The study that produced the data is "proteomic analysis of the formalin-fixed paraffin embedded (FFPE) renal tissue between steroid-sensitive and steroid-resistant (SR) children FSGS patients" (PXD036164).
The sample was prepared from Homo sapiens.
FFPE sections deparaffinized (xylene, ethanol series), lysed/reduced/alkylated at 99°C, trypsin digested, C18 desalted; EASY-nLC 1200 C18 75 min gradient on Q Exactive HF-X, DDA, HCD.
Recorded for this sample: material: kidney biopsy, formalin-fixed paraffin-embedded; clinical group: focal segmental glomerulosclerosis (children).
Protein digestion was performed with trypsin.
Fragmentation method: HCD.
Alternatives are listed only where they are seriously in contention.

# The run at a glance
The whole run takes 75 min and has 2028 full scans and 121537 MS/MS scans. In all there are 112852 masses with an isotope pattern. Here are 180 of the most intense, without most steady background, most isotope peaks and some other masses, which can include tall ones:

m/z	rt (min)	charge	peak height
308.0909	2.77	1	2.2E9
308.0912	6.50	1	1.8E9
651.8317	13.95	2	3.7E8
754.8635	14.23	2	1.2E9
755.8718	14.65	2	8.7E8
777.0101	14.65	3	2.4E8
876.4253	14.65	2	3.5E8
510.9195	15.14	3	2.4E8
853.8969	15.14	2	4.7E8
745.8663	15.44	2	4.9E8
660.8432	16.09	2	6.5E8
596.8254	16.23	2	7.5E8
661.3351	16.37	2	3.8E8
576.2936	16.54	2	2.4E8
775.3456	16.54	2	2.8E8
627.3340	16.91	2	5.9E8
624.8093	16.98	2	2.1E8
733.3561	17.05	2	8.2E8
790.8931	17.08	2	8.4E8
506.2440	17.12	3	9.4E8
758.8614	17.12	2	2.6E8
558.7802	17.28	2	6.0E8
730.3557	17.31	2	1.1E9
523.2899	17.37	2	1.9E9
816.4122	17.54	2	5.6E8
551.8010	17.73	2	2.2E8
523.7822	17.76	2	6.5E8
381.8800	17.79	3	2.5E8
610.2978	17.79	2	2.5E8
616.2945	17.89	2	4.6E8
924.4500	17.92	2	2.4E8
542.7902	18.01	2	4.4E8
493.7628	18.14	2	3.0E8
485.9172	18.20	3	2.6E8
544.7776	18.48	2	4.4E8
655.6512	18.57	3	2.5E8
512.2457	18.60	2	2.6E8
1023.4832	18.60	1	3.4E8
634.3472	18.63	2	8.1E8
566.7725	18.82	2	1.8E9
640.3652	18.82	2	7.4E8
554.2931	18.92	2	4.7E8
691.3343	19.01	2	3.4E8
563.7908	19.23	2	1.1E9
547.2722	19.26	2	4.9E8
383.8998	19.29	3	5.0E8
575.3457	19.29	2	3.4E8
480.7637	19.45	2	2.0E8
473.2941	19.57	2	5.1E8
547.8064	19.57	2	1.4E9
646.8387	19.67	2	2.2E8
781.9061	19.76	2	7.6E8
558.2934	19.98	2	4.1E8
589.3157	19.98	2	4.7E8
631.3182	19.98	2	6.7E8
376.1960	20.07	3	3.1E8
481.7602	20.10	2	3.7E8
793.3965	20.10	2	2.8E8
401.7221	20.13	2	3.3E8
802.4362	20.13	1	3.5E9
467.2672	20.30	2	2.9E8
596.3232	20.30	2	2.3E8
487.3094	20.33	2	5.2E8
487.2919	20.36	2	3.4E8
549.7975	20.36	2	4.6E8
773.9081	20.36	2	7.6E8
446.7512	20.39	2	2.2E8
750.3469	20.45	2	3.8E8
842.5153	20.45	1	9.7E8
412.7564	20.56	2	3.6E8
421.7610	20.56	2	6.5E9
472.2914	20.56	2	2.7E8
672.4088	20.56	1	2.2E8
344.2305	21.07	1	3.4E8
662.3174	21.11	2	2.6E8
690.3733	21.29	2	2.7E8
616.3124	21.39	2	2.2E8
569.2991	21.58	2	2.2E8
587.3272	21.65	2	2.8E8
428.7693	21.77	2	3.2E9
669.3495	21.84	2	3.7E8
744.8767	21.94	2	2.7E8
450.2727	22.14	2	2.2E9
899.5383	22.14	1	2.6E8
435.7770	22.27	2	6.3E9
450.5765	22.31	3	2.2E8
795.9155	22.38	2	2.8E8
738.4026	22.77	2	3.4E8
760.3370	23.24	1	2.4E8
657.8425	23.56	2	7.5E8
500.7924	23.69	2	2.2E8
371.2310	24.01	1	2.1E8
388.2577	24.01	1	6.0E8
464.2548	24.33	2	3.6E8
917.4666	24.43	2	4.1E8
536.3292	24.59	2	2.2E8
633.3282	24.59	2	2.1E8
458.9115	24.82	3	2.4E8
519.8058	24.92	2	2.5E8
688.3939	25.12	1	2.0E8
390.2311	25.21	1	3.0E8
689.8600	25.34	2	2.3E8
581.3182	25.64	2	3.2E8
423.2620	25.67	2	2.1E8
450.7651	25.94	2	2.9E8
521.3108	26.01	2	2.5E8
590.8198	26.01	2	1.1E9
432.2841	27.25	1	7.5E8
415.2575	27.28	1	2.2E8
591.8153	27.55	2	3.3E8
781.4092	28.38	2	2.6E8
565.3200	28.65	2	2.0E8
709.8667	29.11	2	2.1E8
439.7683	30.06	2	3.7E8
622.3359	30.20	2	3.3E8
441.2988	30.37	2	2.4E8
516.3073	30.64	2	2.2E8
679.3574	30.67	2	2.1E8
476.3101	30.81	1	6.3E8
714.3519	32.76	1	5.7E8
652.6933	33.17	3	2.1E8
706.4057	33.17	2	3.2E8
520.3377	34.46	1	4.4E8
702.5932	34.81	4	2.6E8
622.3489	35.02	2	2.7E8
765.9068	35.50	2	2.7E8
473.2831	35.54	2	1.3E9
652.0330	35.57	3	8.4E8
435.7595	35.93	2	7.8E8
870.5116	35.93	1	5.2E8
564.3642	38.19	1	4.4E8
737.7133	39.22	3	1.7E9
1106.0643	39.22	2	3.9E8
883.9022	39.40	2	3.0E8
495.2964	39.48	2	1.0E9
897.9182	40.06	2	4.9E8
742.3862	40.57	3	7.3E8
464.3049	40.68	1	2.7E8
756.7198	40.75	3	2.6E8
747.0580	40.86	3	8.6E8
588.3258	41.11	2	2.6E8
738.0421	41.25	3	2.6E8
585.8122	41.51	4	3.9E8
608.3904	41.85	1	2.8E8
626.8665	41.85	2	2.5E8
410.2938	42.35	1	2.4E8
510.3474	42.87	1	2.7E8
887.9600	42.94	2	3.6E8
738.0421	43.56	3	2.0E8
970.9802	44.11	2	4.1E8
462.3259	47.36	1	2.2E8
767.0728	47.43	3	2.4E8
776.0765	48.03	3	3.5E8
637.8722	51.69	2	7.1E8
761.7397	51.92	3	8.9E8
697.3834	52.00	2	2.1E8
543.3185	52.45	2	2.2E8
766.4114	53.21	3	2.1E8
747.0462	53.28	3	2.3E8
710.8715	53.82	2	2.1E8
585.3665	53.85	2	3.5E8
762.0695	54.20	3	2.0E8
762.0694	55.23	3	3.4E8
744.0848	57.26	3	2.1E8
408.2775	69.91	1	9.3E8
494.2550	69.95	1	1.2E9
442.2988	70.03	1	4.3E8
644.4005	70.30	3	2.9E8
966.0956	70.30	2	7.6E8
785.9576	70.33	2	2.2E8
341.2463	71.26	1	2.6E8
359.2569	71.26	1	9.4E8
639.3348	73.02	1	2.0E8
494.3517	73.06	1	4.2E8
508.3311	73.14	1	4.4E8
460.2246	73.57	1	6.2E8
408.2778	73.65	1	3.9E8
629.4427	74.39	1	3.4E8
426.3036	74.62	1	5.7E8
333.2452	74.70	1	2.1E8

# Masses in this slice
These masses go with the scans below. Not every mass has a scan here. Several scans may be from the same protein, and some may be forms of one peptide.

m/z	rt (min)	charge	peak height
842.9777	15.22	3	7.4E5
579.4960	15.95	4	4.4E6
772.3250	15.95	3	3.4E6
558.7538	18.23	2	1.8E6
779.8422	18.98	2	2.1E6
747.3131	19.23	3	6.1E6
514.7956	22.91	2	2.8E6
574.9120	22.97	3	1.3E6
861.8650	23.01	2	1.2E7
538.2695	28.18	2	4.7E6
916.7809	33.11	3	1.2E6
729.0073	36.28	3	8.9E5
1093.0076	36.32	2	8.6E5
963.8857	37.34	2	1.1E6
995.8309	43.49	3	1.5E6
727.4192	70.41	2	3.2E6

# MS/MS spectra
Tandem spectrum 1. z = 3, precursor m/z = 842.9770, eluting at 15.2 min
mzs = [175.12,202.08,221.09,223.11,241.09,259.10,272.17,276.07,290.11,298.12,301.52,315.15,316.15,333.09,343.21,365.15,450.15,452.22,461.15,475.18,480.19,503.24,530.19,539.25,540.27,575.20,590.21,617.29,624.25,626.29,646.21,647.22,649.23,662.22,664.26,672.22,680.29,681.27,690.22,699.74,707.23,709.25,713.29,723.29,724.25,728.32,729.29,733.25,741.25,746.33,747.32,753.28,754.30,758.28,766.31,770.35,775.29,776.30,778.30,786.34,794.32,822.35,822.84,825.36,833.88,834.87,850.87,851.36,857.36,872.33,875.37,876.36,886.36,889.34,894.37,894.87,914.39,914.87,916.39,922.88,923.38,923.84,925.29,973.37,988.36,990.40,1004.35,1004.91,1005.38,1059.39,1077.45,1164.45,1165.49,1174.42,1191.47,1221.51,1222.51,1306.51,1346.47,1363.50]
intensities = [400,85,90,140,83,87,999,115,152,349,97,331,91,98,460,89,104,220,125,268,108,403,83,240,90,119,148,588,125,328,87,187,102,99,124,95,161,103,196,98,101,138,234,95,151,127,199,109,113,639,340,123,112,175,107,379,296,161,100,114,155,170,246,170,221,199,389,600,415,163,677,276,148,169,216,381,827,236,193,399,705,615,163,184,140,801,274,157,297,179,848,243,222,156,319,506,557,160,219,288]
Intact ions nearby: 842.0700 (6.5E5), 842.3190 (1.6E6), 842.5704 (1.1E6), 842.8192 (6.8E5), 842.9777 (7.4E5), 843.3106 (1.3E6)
Peak assignments: y1 at 175.12; y2 at 272.17; b2-NH3 at 298.12; b2 at 315.15; y3 at 343.21; y6-NH3^2+ at 365.15; int QC[Carbamidomethyl]DG at 461.15; b3 at 475.18; y4 at 503.24; b4 at 590.21; y5 at 617.29; b5 at 647.22; y6-H2O at 728.32; y6 at 746.33; y13-H2O^2+ at 753.28; b6 at 775.29; y7-H2O at 857.36; y7 at 875.37; b7 at 889.34; y8-NH3 at 973.37; y8 at 990.40; b8 at 1004.35; y9 at 1077.45; y10 at 1191.47; y11 at 1306.51
Possible peptides: {"WQC[Carbamidomethyl]DGQNDC[Carbamidomethyl]GDNSDEENC[Carbamidomethyl]APR": 0.99}
From: Low-density lipoprotein receptor-related protein 2 (LRP2, P98164)

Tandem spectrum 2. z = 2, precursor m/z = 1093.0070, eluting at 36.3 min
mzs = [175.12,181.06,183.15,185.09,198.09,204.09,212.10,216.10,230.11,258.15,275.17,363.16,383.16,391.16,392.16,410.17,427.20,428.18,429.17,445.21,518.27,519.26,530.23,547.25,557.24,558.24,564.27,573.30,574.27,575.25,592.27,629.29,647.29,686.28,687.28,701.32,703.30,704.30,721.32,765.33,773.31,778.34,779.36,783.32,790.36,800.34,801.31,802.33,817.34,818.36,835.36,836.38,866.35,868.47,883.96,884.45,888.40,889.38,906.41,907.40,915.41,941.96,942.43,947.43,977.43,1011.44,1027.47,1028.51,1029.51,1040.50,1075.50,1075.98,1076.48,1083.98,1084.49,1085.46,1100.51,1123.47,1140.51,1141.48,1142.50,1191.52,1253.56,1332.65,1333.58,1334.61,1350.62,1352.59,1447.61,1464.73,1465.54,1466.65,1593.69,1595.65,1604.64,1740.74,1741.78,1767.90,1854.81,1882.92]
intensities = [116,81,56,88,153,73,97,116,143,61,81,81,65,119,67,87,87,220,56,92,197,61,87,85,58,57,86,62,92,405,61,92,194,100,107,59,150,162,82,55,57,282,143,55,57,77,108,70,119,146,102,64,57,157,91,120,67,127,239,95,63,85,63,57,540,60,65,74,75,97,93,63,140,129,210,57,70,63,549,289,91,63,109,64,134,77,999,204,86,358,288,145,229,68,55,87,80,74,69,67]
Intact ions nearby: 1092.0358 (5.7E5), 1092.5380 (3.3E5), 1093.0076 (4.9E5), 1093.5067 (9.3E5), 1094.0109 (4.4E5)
Peak assignments: int TN-H2O at 198.09; b2-H2O at 212.10; int TN at 216.10; b2 at 230.11; y2-NH3 at 258.15; y2 at 275.17; int TNF at 363.16; b4-H2O at 427.20; b4-NH3 at 428.18; y4 at 518.27; int PIYAQ at 573.30; b5-H2O at 574.27; b5-NH3 at 575.25; b5 at 592.27; y5-H2O at 629.29; y5 at 647.29; b6-H2O at 703.30; b6 at 721.32; y6 at 778.34; b7-H2O at 817.34; b7 at 835.36; y7-H2O at 888.40; y7-NH3 at 889.38; y7 at 906.41; y8 at 977.43; b9-H2O at 1027.47; prec-H2O^2+ at 1083.98; prec-NH3^2+ at 1084.49; y9-NH3 at 1123.47; y9 at 1140.51; b10-NH3 at 1191.52; y11-H2O at 1332.65; y11-NH3 at 1333.58; y11 at 1350.62; y13 at 1593.69; y15 at 1854.81
Possible peptides: {"QTTNFENPIYAQMENEQK": 0.99}
From: Low-density lipoprotein receptor-related protein 2 (LRP2, P98164)

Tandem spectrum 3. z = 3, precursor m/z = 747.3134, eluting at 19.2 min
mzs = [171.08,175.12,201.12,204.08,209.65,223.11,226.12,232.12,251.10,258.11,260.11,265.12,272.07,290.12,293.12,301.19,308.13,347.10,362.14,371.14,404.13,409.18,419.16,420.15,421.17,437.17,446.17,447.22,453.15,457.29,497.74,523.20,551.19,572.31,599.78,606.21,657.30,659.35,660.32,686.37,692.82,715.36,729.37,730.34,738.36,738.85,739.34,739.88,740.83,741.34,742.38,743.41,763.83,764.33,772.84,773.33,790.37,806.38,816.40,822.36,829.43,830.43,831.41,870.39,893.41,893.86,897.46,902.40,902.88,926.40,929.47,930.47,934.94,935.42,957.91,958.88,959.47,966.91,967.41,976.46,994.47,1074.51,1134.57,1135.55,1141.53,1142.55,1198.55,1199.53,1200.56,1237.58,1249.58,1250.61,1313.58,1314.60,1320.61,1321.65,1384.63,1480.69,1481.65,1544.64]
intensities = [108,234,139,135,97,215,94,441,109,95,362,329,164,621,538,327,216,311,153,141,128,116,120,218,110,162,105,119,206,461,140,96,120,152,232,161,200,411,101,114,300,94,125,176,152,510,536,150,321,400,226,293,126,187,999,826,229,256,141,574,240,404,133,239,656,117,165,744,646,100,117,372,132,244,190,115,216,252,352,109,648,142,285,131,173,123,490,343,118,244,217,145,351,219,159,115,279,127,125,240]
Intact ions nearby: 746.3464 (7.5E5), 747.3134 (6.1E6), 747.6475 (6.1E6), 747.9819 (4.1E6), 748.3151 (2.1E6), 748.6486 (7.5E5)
Peak assignments: b3-H2O at 290.12; y3 at 301.19; b3 at 308.13; b4-H2O at 419.16; b4 at 437.17; int VC[Carbamidomethyl]AD at 446.17; y8^2+ at 447.22; int YEC[Carbamidomethyl] at 453.15; y4 at 457.29; y9^2+ at 497.74; y5 at 572.31; y11^2+ at 599.78; y12^2+ at 657.30; y6 at 659.35; y13^2+ at 692.82; y14-H2O^2+ at 763.83; y14-NH3^2+ at 764.33; y14^2+ at 772.84; y15-CH4SO^2+ at 790.37; y7 at 806.38; y15^2+ at 822.36; y8 at 893.41; y16-NH3^2+ at 893.86; y16^2+ at 902.40; y9-CH4SO at 930.47; y17-H2O^2+ at 957.91; y17^2+ at 966.91; y17^2+ isotope at 967.41; y9-H2O at 976.46; y9 at 994.47; y10 at 1141.53; y11 at 1198.55; y12 at 1313.58; y13 at 1384.63; y14 at 1544.64
Possible peptides: {"GSYEC[Carbamidomethyl]VC[Carbamidomethyl]ADGFTSM[Oxidation]SDRPGK": 0.99}
From: Low-density lipoprotein receptor-related protein 2 (LRP2, P98164)

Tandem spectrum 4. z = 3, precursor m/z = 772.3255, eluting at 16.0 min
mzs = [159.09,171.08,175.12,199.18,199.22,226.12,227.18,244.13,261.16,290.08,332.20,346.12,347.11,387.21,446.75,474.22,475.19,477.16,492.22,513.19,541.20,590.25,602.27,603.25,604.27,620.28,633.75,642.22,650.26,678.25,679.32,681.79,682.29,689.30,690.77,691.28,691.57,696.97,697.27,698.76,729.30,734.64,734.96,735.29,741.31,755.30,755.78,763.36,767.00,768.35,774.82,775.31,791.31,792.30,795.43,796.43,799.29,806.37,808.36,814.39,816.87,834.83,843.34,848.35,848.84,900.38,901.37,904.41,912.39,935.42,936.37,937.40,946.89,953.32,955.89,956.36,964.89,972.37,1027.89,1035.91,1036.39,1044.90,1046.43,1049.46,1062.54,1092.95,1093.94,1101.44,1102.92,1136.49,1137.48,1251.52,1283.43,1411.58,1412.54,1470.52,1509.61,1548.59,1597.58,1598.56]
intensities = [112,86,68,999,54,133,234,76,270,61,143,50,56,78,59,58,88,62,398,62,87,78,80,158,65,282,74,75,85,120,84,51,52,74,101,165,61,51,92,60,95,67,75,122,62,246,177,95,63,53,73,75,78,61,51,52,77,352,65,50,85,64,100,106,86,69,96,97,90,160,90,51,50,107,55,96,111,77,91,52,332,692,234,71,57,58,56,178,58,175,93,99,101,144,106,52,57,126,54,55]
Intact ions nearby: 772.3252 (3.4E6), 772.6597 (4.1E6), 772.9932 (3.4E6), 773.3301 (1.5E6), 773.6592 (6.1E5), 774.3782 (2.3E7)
Peak assignments: imm(W) at 159.09; a2 at 199.18; b2 at 227.18; y2-NH3 at 244.13; y2 at 261.16; int C[Carbamidomethyl]E at 290.08; y3 at 332.20; int C[Carbamidomethyl]AN at 346.12; b3 at 387.21; y4-H2O at 474.22; y4-NH3 at 475.19; y4 at 492.22; b9^2+ at 590.25; y5-NH3 at 603.25; y5 at 620.28; b10^2+ at 633.75; b11-H2O^2+ at 681.79; b11-H2O^2+ isotope at 682.29; b11^2+ at 690.77; b11^2+ isotope at 691.28; y11-H2O^2+ at 697.27; b12^2+ at 755.30; y12^2+ at 774.82; y6 at 806.37; y13-NH3^2+ at 834.83; y13^2+ at 843.34; b13^2+ at 848.35; y14^2+ at 900.38; b7 at 904.41; b14^2+ at 912.39; y7 at 935.42; y15-H2O^2+ at 955.89; y15-NH3^2+ at 956.36; y15^2+ at 964.89; b16^2+ at 1027.89; y16-H2O^2+ at 1035.91; y16-NH3^2+ at 1036.39; y16^2+ at 1044.90; b8-H2O at 1046.43; y8 at 1049.46; y17-NH3^2+ at 1092.95; y17^2+ at 1101.44; y9 at 1136.49; y10 at 1251.52; b12 at 1509.61; y12 at 1548.59
Possible peptides: {"LLC[Carbamidomethyl]ENHHC[Carbamidomethyl]DSNEWQC[Carbamidomethyl]ANK": 0.99}
From: Low-density lipoprotein receptor-related protein 2 (LRP2, P98164)

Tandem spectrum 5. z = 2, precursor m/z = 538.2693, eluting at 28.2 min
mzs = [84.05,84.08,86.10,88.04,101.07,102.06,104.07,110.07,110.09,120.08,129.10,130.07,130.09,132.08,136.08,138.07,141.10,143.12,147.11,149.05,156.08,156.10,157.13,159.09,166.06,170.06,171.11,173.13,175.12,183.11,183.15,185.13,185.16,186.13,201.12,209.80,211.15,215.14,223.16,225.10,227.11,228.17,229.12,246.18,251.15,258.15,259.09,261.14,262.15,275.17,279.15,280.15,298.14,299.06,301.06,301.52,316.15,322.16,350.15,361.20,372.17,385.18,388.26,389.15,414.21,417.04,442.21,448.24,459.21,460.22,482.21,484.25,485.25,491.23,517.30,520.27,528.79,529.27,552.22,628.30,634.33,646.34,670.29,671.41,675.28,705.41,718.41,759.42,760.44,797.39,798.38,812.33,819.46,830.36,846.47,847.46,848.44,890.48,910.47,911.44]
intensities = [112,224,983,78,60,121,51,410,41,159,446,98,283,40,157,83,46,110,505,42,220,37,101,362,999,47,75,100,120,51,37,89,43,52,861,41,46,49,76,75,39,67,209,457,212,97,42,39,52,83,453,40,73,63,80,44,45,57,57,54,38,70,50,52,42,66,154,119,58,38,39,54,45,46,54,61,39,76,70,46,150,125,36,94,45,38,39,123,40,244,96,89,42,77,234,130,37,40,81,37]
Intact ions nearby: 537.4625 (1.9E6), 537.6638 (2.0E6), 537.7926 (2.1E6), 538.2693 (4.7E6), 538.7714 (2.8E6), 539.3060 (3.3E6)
Peak assignments: imm(K-NH3) at 84.08; imm(L/I) at 86.10; imm(D) at 88.04; imm(H) at 110.07; y1-H2O at 129.10; y1-NH3 at 130.09; imm(Y) at 136.08; a1 at 138.07; y1 at 147.11; imm(W) at 159.09; b1 at 166.06; y2-H2O at 228.17; y2 at 246.18; a2 at 251.15; b2 at 279.15; int YW at 350.15; int WSD at 389.15; a3 at 414.21; b3 at 442.21; y4 at 448.24; prec-H2O^2+ at 529.27; b4 at 628.30; y5 at 634.33; y6 at 797.39; b6-H2O at 812.33; b6 at 830.36; y7 at 910.47
Possible peptides: {"[Formyl]-HIYWSDVK": 0.90}
From: Low-density lipoprotein receptor-related protein 2 (LRP2, P98164)

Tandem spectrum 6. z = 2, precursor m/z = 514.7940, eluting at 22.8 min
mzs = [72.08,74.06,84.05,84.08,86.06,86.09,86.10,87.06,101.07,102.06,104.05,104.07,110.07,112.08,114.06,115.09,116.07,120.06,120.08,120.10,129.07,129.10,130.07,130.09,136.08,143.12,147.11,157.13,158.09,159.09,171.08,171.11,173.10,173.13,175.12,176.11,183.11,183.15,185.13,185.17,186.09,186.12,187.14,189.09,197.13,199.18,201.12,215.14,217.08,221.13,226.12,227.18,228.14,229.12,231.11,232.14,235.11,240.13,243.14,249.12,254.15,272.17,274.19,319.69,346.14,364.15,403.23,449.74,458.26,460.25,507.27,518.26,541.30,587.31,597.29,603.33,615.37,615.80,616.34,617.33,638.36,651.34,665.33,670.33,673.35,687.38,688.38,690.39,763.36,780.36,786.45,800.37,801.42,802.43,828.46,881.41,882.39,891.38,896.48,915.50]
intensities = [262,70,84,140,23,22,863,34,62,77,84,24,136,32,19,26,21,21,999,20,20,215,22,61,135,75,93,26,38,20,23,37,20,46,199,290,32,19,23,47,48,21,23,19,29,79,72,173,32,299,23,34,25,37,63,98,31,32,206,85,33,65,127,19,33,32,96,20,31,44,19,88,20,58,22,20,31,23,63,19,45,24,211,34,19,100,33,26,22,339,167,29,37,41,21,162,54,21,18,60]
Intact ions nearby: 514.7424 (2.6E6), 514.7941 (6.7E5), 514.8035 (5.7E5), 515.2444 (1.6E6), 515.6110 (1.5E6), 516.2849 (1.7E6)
Peak assignments: imm(V) at 72.08; imm(E-H2O) at 84.05; imm(L/I) at 86.10; imm(E) at 102.06; y1-NH3 at 158.09; y1 at 175.12; a2 at 215.14; y2 at 232.14; b2 at 243.14; y8-NH3^2+ at 449.74; y8^2+ at 458.26; y4 at 460.25; y5 at 616.34; y6 at 687.38; y7 at 786.45; y8 at 915.50
Possible peptides: {"IEVAK[Formyl]LDGR": 0.90}
From: Low-density lipoprotein receptor-related protein 2 (LRP2, P98164)

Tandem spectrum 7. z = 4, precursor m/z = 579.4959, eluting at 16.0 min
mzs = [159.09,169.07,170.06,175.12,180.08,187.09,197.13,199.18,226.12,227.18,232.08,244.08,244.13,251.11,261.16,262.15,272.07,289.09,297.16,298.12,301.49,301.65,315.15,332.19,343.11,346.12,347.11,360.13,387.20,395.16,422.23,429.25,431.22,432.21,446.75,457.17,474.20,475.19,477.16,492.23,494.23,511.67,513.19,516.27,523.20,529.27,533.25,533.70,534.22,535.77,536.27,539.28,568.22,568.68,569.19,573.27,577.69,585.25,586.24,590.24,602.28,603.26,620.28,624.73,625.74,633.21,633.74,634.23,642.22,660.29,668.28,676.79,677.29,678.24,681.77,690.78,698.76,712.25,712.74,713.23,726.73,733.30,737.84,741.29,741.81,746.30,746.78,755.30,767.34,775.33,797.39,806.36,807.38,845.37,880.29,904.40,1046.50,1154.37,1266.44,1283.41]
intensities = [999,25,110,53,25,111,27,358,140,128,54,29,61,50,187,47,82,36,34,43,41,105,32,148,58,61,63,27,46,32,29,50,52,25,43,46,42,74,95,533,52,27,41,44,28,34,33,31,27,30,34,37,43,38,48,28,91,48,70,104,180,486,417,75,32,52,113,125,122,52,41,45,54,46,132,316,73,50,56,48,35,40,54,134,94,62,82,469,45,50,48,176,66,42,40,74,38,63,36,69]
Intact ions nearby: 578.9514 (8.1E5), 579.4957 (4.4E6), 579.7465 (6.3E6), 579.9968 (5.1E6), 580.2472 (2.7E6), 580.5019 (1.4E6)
The same neutral mass as scan 4, in a different charge state and at about the same time. Recurring here: that scan's b9^2+, b11^2+, b12^2+, y2, y3, y4, y5 and y6.
Peak assignments: imm(W) at 159.09; a2 at 199.18; b2 at 227.18; int C[Carbamidomethyl]A at 232.08; y2-NH3 at 244.13; y2 at 261.16; y3 at 332.19; int C[Carbamidomethyl]AN at 346.12; b3 at 387.20; y4-NH3 at 475.19; y4 at 492.23; b9^2+ at 590.24; y5-NH3 at 603.26; y5 at 620.28; b11-H2O^2+ at 681.77; b11^2+ at 690.78; b12-H2O^2+ at 746.30; b12-NH3^2+ at 746.78; b12^2+ at 755.30; b6 at 767.34; y6 at 806.36; b7 at 904.40
Possible peptides: {"LLC[Carbamidomethyl]ENHHC[Carbamidomethyl]DSNEWQC[Carbamidomethyl]ANK": 0.99}
From: Low-density lipoprotein receptor-related protein 2 (LRP2, P98164)

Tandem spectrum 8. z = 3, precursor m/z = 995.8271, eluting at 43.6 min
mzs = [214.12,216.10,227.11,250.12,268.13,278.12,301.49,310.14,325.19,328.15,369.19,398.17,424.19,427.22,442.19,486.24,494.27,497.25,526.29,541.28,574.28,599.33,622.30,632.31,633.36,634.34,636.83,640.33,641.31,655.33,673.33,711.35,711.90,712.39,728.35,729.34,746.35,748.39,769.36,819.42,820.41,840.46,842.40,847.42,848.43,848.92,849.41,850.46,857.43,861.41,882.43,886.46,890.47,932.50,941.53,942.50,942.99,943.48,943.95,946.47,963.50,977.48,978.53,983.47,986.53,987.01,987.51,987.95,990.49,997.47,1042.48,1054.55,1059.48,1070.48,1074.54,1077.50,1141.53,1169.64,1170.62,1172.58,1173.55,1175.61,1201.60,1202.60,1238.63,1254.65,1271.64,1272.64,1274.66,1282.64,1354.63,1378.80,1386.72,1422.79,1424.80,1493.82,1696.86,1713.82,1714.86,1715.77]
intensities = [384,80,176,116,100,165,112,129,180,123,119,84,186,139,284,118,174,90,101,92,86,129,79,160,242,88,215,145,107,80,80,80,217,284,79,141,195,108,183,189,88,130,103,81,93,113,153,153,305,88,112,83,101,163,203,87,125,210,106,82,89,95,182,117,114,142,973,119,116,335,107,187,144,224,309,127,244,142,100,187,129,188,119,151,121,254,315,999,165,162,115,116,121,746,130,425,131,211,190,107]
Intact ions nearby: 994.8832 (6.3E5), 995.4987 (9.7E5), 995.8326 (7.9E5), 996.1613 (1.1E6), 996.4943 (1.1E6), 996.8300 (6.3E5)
Peak assignments: a2 at 250.12; b2 at 278.12; int PIN at 325.19; int PSEI at 427.22; y10^2+ at 494.27; int PSEIV at 526.29; b6 at 632.31; y6 at 633.36; y13^2+ at 636.83; b7-H2O at 728.35; b7-NH3 at 729.34; b7 at 746.35; y7 at 748.39; y8 at 819.42; y17-H2O^2+ at 848.43; y17-NH3^2+ at 848.92; y17^2+ at 857.43; y9 at 890.47; y19^2+ at 963.50; y10 at 987.51; b10 at 1059.48; y11 at 1074.54; b11 at 1172.58; y12 at 1175.61; y13-H2O at 1254.65; b12 at 1271.64; y13 at 1272.64; y14 at 1386.72; y17 at 1713.82
Possible peptides: {"NYGSPINPSEIVPETNPTSPAADGTQVTK via the M+1 peak": 0.80, "NYGSPINPSEIVPETN[Deamidated]PTSPAADGTQVTK": 0.05}
From: Low-density lipoprotein receptor-related protein 2 (LRP2, P98164)

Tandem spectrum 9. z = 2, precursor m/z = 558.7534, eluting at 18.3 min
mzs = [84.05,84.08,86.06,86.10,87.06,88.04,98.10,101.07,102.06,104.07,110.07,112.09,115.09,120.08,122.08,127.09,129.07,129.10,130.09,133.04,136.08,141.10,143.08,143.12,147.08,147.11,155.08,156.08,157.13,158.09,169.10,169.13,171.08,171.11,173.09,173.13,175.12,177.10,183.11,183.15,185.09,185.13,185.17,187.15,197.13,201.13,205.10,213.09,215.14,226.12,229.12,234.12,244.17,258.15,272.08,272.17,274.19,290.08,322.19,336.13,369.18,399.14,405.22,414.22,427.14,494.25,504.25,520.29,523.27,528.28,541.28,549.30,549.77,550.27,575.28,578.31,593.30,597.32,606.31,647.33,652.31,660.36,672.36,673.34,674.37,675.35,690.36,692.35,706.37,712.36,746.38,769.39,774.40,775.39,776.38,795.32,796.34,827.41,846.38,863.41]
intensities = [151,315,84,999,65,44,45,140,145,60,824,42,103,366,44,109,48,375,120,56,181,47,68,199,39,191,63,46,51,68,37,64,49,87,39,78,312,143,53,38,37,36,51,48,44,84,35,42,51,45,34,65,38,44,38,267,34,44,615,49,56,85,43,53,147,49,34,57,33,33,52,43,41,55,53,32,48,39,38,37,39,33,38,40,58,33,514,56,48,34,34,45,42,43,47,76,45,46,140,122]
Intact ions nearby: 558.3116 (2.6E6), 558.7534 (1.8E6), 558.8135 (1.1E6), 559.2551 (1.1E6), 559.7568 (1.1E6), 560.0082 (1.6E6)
Peak assignments: imm(D) at 88.04; a1 at 102.06; imm(H) at 110.07; imm(R-NH3) at 112.09; imm(F) at 120.08; imm(C(cam)) at 133.04; y1-NH3 at 158.09; y1 at 175.12; b2-H2O at 272.08; b2 at 290.08; y2 at 322.19; int PVGD at 369.18; a3 at 399.14; y7^2+ at 414.22; b3 at 427.14; y4 at 494.25; y5 at 593.30; y6-H2O at 672.36; y6-NH3 at 673.34; y6 at 690.36; b7 at 795.32; y7 at 827.41
Possible peptides: {"[Formyl]-TC[Carbamidomethyl]HPVGDFR": 0.85}
From: Low-density lipoprotein receptor-related protein 2 (LRP2, P98164)

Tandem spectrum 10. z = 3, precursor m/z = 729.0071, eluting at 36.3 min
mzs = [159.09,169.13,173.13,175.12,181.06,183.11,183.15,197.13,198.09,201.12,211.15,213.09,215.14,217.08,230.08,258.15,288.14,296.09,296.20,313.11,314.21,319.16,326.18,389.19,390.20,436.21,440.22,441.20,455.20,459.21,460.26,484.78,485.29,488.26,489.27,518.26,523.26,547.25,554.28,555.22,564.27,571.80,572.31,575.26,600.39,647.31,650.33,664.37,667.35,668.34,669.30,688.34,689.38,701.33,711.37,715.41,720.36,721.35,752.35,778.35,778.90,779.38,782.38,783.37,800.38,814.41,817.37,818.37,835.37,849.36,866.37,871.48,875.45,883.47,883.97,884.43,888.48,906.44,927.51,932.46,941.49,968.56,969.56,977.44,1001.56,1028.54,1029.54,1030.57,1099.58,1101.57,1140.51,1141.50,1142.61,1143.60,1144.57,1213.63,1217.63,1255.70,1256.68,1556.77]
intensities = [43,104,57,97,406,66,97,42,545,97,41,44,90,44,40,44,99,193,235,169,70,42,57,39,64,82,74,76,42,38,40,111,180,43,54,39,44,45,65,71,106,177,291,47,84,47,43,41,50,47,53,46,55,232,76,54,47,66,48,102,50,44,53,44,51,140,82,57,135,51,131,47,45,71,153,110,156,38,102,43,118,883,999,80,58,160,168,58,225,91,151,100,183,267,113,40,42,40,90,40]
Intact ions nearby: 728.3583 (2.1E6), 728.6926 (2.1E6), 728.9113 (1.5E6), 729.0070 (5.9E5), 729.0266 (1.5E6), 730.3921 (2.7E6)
The same neutral mass as scan 2, in a different charge state and at about the same time. Shared peaks include that scan's b7, y4, y6, y8 and y9.
Peak assignments: b2-NH3 at 213.09; y2-NH3 at 258.15; y4 at 518.26; b5-NH3 at 575.26; y5 at 647.31; y6 at 778.35; b7 at 835.37; y8 at 977.44; y9 at 1140.51
Possible peptides: {"QTTNFENPIYAQMENEQK": 0.90}
From: Low-density lipoprotein receptor-related protein 2 (LRP2, P98164)

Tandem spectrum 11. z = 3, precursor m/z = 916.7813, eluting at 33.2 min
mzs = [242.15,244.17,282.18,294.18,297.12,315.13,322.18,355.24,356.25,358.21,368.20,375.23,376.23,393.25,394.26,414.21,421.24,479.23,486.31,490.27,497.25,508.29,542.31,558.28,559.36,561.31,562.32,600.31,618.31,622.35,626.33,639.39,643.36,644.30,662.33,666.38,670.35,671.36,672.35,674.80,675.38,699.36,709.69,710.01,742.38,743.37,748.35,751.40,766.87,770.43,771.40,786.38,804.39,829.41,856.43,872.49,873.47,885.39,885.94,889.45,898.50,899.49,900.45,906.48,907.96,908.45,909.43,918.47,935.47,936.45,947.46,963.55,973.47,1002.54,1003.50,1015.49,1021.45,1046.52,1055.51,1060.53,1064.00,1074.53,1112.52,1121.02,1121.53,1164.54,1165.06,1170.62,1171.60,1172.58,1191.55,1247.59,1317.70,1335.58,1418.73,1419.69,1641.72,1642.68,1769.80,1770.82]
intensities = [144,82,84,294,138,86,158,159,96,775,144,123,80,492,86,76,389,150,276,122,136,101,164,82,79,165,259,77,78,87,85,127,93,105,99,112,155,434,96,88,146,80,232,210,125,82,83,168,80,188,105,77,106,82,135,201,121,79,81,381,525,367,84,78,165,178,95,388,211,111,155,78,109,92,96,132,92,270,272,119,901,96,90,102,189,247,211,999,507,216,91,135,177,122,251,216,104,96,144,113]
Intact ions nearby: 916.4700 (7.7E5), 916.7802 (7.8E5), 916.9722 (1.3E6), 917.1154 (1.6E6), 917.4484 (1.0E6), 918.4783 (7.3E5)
Peak assignments: a3 at 294.18; b3 at 322.18; y4 at 358.21; a4 at 393.25; b4 at 421.24; y5 at 486.31; b5-H2O at 490.27; y14^2+ at 742.38; y16^2+ at 856.43; y8 at 872.49; y18^2+ at 935.47; y19^2+ at 1015.49; y20-NH3^2+ at 1055.51; y20^2+ at 1064.00; y21-NH3^2+ at 1112.52; y21^2+ at 1121.02; y21^2+ isotope at 1121.53; y22^2+ at 1164.54
Possible peptides: {"[Gln->pyro-Glu]-QPIVSNPC[Carbamidomethyl]GTNNGGC[Carbamidomethyl]SHLC[Carbamidomethyl]LIKPGGK": 0.90}
From: Low-density lipoprotein receptor-related protein 2 (LRP2, P98164)

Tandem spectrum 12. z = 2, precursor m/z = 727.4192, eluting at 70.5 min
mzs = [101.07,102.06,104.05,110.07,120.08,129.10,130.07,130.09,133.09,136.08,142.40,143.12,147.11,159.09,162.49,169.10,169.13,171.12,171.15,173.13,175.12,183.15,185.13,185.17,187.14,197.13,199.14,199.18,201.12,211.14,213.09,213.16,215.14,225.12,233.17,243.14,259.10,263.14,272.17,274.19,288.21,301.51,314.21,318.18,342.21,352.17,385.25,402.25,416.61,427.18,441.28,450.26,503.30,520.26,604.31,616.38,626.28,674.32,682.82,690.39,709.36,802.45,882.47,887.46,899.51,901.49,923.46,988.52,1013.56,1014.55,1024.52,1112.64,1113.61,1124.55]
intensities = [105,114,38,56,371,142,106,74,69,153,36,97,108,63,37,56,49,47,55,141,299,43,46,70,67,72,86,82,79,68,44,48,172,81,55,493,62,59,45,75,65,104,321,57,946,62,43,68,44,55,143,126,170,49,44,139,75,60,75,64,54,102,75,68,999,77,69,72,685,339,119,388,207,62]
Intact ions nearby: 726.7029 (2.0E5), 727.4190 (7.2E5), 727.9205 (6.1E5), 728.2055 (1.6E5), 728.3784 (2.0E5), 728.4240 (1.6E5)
Peak assignments: imm(Q) at 101.07; a1 at 102.06; imm(W) at 159.09; int VV-CO at 171.15; y1 at 175.12; int LV-CO at 185.17; int VV at 199.14; int LV at 213.16; a2 at 215.14; b2-H2O at 225.12; b2 at 243.14; y2 at 274.19; a3 at 314.21; b3 at 342.21; y3 at 402.25; b4 at 441.28; y7^2+ at 450.26; y4 at 503.30; y5 at 616.38; y7 at 899.51; y8 at 1013.56; y9 at 1112.64
Possible peptides: {"[Formyl]-TLVVNPWLTQVR": 0.85}
From: Low-density lipoprotein receptor-related protein 2 (LRP2, P98164)

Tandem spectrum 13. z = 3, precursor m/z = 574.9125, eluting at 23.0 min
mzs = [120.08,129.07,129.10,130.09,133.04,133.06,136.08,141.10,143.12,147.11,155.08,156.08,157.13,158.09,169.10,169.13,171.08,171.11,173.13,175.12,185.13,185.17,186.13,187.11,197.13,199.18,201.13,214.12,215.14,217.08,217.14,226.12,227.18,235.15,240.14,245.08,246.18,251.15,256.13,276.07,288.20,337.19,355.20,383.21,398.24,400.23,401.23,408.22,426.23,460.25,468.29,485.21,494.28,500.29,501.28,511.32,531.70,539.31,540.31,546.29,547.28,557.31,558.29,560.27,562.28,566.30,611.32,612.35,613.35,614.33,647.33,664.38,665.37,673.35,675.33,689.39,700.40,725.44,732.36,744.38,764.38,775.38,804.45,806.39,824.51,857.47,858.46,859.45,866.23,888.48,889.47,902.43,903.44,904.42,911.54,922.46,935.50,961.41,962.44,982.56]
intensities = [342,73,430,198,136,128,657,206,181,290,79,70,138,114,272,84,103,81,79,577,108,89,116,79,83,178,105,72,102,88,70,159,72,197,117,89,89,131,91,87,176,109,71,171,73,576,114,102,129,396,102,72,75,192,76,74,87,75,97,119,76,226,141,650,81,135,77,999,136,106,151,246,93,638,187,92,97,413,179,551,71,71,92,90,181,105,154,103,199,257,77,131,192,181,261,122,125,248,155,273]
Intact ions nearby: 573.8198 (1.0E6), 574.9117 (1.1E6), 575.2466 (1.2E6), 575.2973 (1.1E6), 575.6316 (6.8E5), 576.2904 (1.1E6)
Peak assignments: imm(C(cam)) at 133.04; y1-NH3 at 158.09; y1 at 175.12; b2 at 276.07; y3-NH3 at 383.21; y3 at 400.23; y4 at 560.27; y5 at 673.35; y6 at 744.38; y7 at 857.47
Possible peptides: {"DC[Carbamidomethyl]SDGSDELALC[Carbamidomethyl]PQR": 0.99}
From: Low-density lipoprotein receptor-related protein 2 (LRP2, P98164)
Probably mixed in: APASVLPAATPR [z=2] - b2 at 169.10; b3 at 240.14; y6 at 612.35; y7 at 725.44; y8 at 824.51; y9 at 911.54

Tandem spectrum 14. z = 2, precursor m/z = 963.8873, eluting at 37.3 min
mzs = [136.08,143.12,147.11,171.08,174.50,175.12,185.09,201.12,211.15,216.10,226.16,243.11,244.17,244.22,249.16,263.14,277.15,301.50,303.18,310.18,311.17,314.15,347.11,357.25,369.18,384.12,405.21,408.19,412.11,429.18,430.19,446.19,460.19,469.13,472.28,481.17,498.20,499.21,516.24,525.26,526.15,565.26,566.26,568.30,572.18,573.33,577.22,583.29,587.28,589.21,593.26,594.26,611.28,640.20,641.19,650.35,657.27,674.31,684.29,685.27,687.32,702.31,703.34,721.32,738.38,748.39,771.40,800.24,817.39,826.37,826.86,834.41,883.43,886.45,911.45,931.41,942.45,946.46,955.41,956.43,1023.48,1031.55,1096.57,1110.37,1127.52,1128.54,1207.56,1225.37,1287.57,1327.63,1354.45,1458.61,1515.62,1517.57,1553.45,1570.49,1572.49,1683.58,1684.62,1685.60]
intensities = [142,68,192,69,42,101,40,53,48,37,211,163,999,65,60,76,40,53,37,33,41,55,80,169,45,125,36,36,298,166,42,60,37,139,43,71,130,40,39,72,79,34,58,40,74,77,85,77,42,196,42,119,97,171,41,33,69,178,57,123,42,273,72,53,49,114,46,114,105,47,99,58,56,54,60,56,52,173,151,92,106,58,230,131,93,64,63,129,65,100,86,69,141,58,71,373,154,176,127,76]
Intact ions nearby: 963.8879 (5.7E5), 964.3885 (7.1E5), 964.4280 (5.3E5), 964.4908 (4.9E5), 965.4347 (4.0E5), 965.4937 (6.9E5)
Peak assignments: imm(Y) at 136.08; y1 at 147.11; int LP at 211.15; y2-H2O at 226.16; y2 at 244.17; y3 at 357.25; a3 at 384.12; b3 at 412.11; b4 at 469.13; y4 at 472.28; b5 at 526.15; y5 at 573.33; b6 at 640.20; b7 at 800.24; y7 at 817.39; y14^2+ at 826.86; y8-H2O at 946.46; b9 at 1110.37; y9 at 1127.52; b10 at 1225.37; y10 at 1287.57; b11 at 1354.45; y12 at 1458.61; y13 at 1515.62; b13-NH3 at 1553.45; b13 at 1570.49; b14 at 1683.58
Possible peptides: {"C[Pyro-carbamidomethyl]MHGGNC[Carbamidomethyl]YFDETDLPK": 0.75}
From: Low-density lipoprotein receptor-related protein 2 (LRP2, P98164), if the peptide is right

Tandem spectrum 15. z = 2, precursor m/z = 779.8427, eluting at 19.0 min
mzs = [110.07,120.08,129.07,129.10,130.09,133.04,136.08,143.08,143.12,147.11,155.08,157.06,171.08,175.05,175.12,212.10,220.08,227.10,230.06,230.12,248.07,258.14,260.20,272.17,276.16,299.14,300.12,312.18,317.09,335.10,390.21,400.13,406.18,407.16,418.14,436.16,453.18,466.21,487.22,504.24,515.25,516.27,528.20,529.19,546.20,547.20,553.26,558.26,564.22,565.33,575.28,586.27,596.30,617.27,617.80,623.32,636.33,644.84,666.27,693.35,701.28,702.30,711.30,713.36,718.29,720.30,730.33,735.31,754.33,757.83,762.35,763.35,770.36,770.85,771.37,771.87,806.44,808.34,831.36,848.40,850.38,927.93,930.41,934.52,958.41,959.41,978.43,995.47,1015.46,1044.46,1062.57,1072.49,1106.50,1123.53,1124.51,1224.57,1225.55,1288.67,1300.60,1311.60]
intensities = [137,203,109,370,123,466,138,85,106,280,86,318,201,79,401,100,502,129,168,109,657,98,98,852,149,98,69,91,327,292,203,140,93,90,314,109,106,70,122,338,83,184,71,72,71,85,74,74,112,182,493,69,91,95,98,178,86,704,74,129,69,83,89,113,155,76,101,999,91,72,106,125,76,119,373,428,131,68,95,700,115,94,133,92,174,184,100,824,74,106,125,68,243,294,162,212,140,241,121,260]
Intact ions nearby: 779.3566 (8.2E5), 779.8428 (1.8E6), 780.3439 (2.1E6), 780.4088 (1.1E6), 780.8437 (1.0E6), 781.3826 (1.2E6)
Peak assignments: imm(F) at 120.08; y1-H2O at 129.10; y1-NH3 at 130.09; a1 at 133.04; y1 at 147.11; int TQ-H2O at 212.10; a2 at 220.08; b2-H2O at 230.06; int TQ at 230.12; b2 at 248.07; y2-H2O at 258.14; y2 at 276.16; b3-H2O at 317.09; b3 at 335.10; y3 at 390.21; b4-H2O at 418.14; b4 at 436.16; y4-NH3 at 487.22; y4 at 504.24; b5-H2O at 546.20; y9-H2O^2+ at 553.26; y5-NH3 at 558.26; b5 at 564.22; y5 at 575.28; y6-NH3 at 718.29; y6 at 735.31; y7-NH3 at 831.36; y7 at 848.40; y8-NH3 at 978.43; y8 at 995.47; y9-NH3 at 1106.50; y9 at 1123.53; y10 at 1224.57; y11 at 1311.60
Possible peptides: {"C[Carbamidomethyl]SSTQFLC[Carbamidomethyl]ANNEK": 0.99}
From: Low-density lipoprotein receptor-related protein 2 (LRP2, P98164)

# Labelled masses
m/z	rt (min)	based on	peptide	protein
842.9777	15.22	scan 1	WQC[Carbamidomethyl]DGQNDC[Carbamidomethyl]GDNSDEENC[Carbamidomethyl]APR	LRP2
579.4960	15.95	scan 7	LLC[Carbamidomethyl]ENHHC[Carbamidomethyl]DSNEWQC[Carbamidomethyl]ANK	LRP2
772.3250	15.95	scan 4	LLC[Carbamidomethyl]ENHHC[Carbamidomethyl]DSNEWQC[Carbamidomethyl]ANK	LRP2
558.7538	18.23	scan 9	[Formyl]-TC[Carbamidomethyl]HPVGDFR	LRP2
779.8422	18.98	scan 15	C[Carbamidomethyl]SSTQFLC[Carbamidomethyl]ANNEK	LRP2
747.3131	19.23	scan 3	GSYEC[Carbamidomethyl]VC[Carbamidomethyl]ADGFTSM[Oxidation]SDRPGK	LRP2
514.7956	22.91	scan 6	IEVAK[Formyl]LDGR	LRP2
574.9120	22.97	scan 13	DC[Carbamidomethyl]SDGSDELALC[Carbamidomethyl]PQR	LRP2
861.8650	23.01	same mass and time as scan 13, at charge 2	DC[Carbamidomethyl]SDGSDELALC[Carbamidomethyl]PQR	LRP2
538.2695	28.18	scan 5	[Formyl]-HIYWSDVK	LRP2
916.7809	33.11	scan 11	[Gln->pyro-Glu]-QPIVSNPC[Carbamidomethyl]GTNNGGC[Carbamidomethyl]SHLC[Carbamidomethyl]LIKPGGK	LRP2
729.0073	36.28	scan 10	QTTNFENPIYAQMENEQK	LRP2
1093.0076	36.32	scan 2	QTTNFENPIYAQMENEQK	LRP2
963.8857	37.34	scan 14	C[Pyro-carbamidomethyl]MHGGNC[Carbamidomethyl]YFDETDLPK (uncertain)	LRP2, if the peptide is right
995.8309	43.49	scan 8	NYGSPINPSEIVPETNPTSPAADGTQVTK via the M+1 peak (modification uncertain)	LRP2
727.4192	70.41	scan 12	[Formyl]-TLVVNPWLTQVR	LRP2

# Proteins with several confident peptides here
- Scans 1, 2, 3, 4, 5, 6, 7, 8, 9, 10, 11, 12, 13 and 15: 12 peptides of Low-density lipoprotein receptor-related protein 2 (LRP2, P98164). These scans cover residues 3462-3487, 3512-3524, 3537-3551, 3587-3604, 3718-3726, 3737-3757, 4026-4045, 4155-4162, 4166-4174, 4308-4319, 4551-4579 and 4589-4606 of its 4655 residues. Scan 14 may belong here too.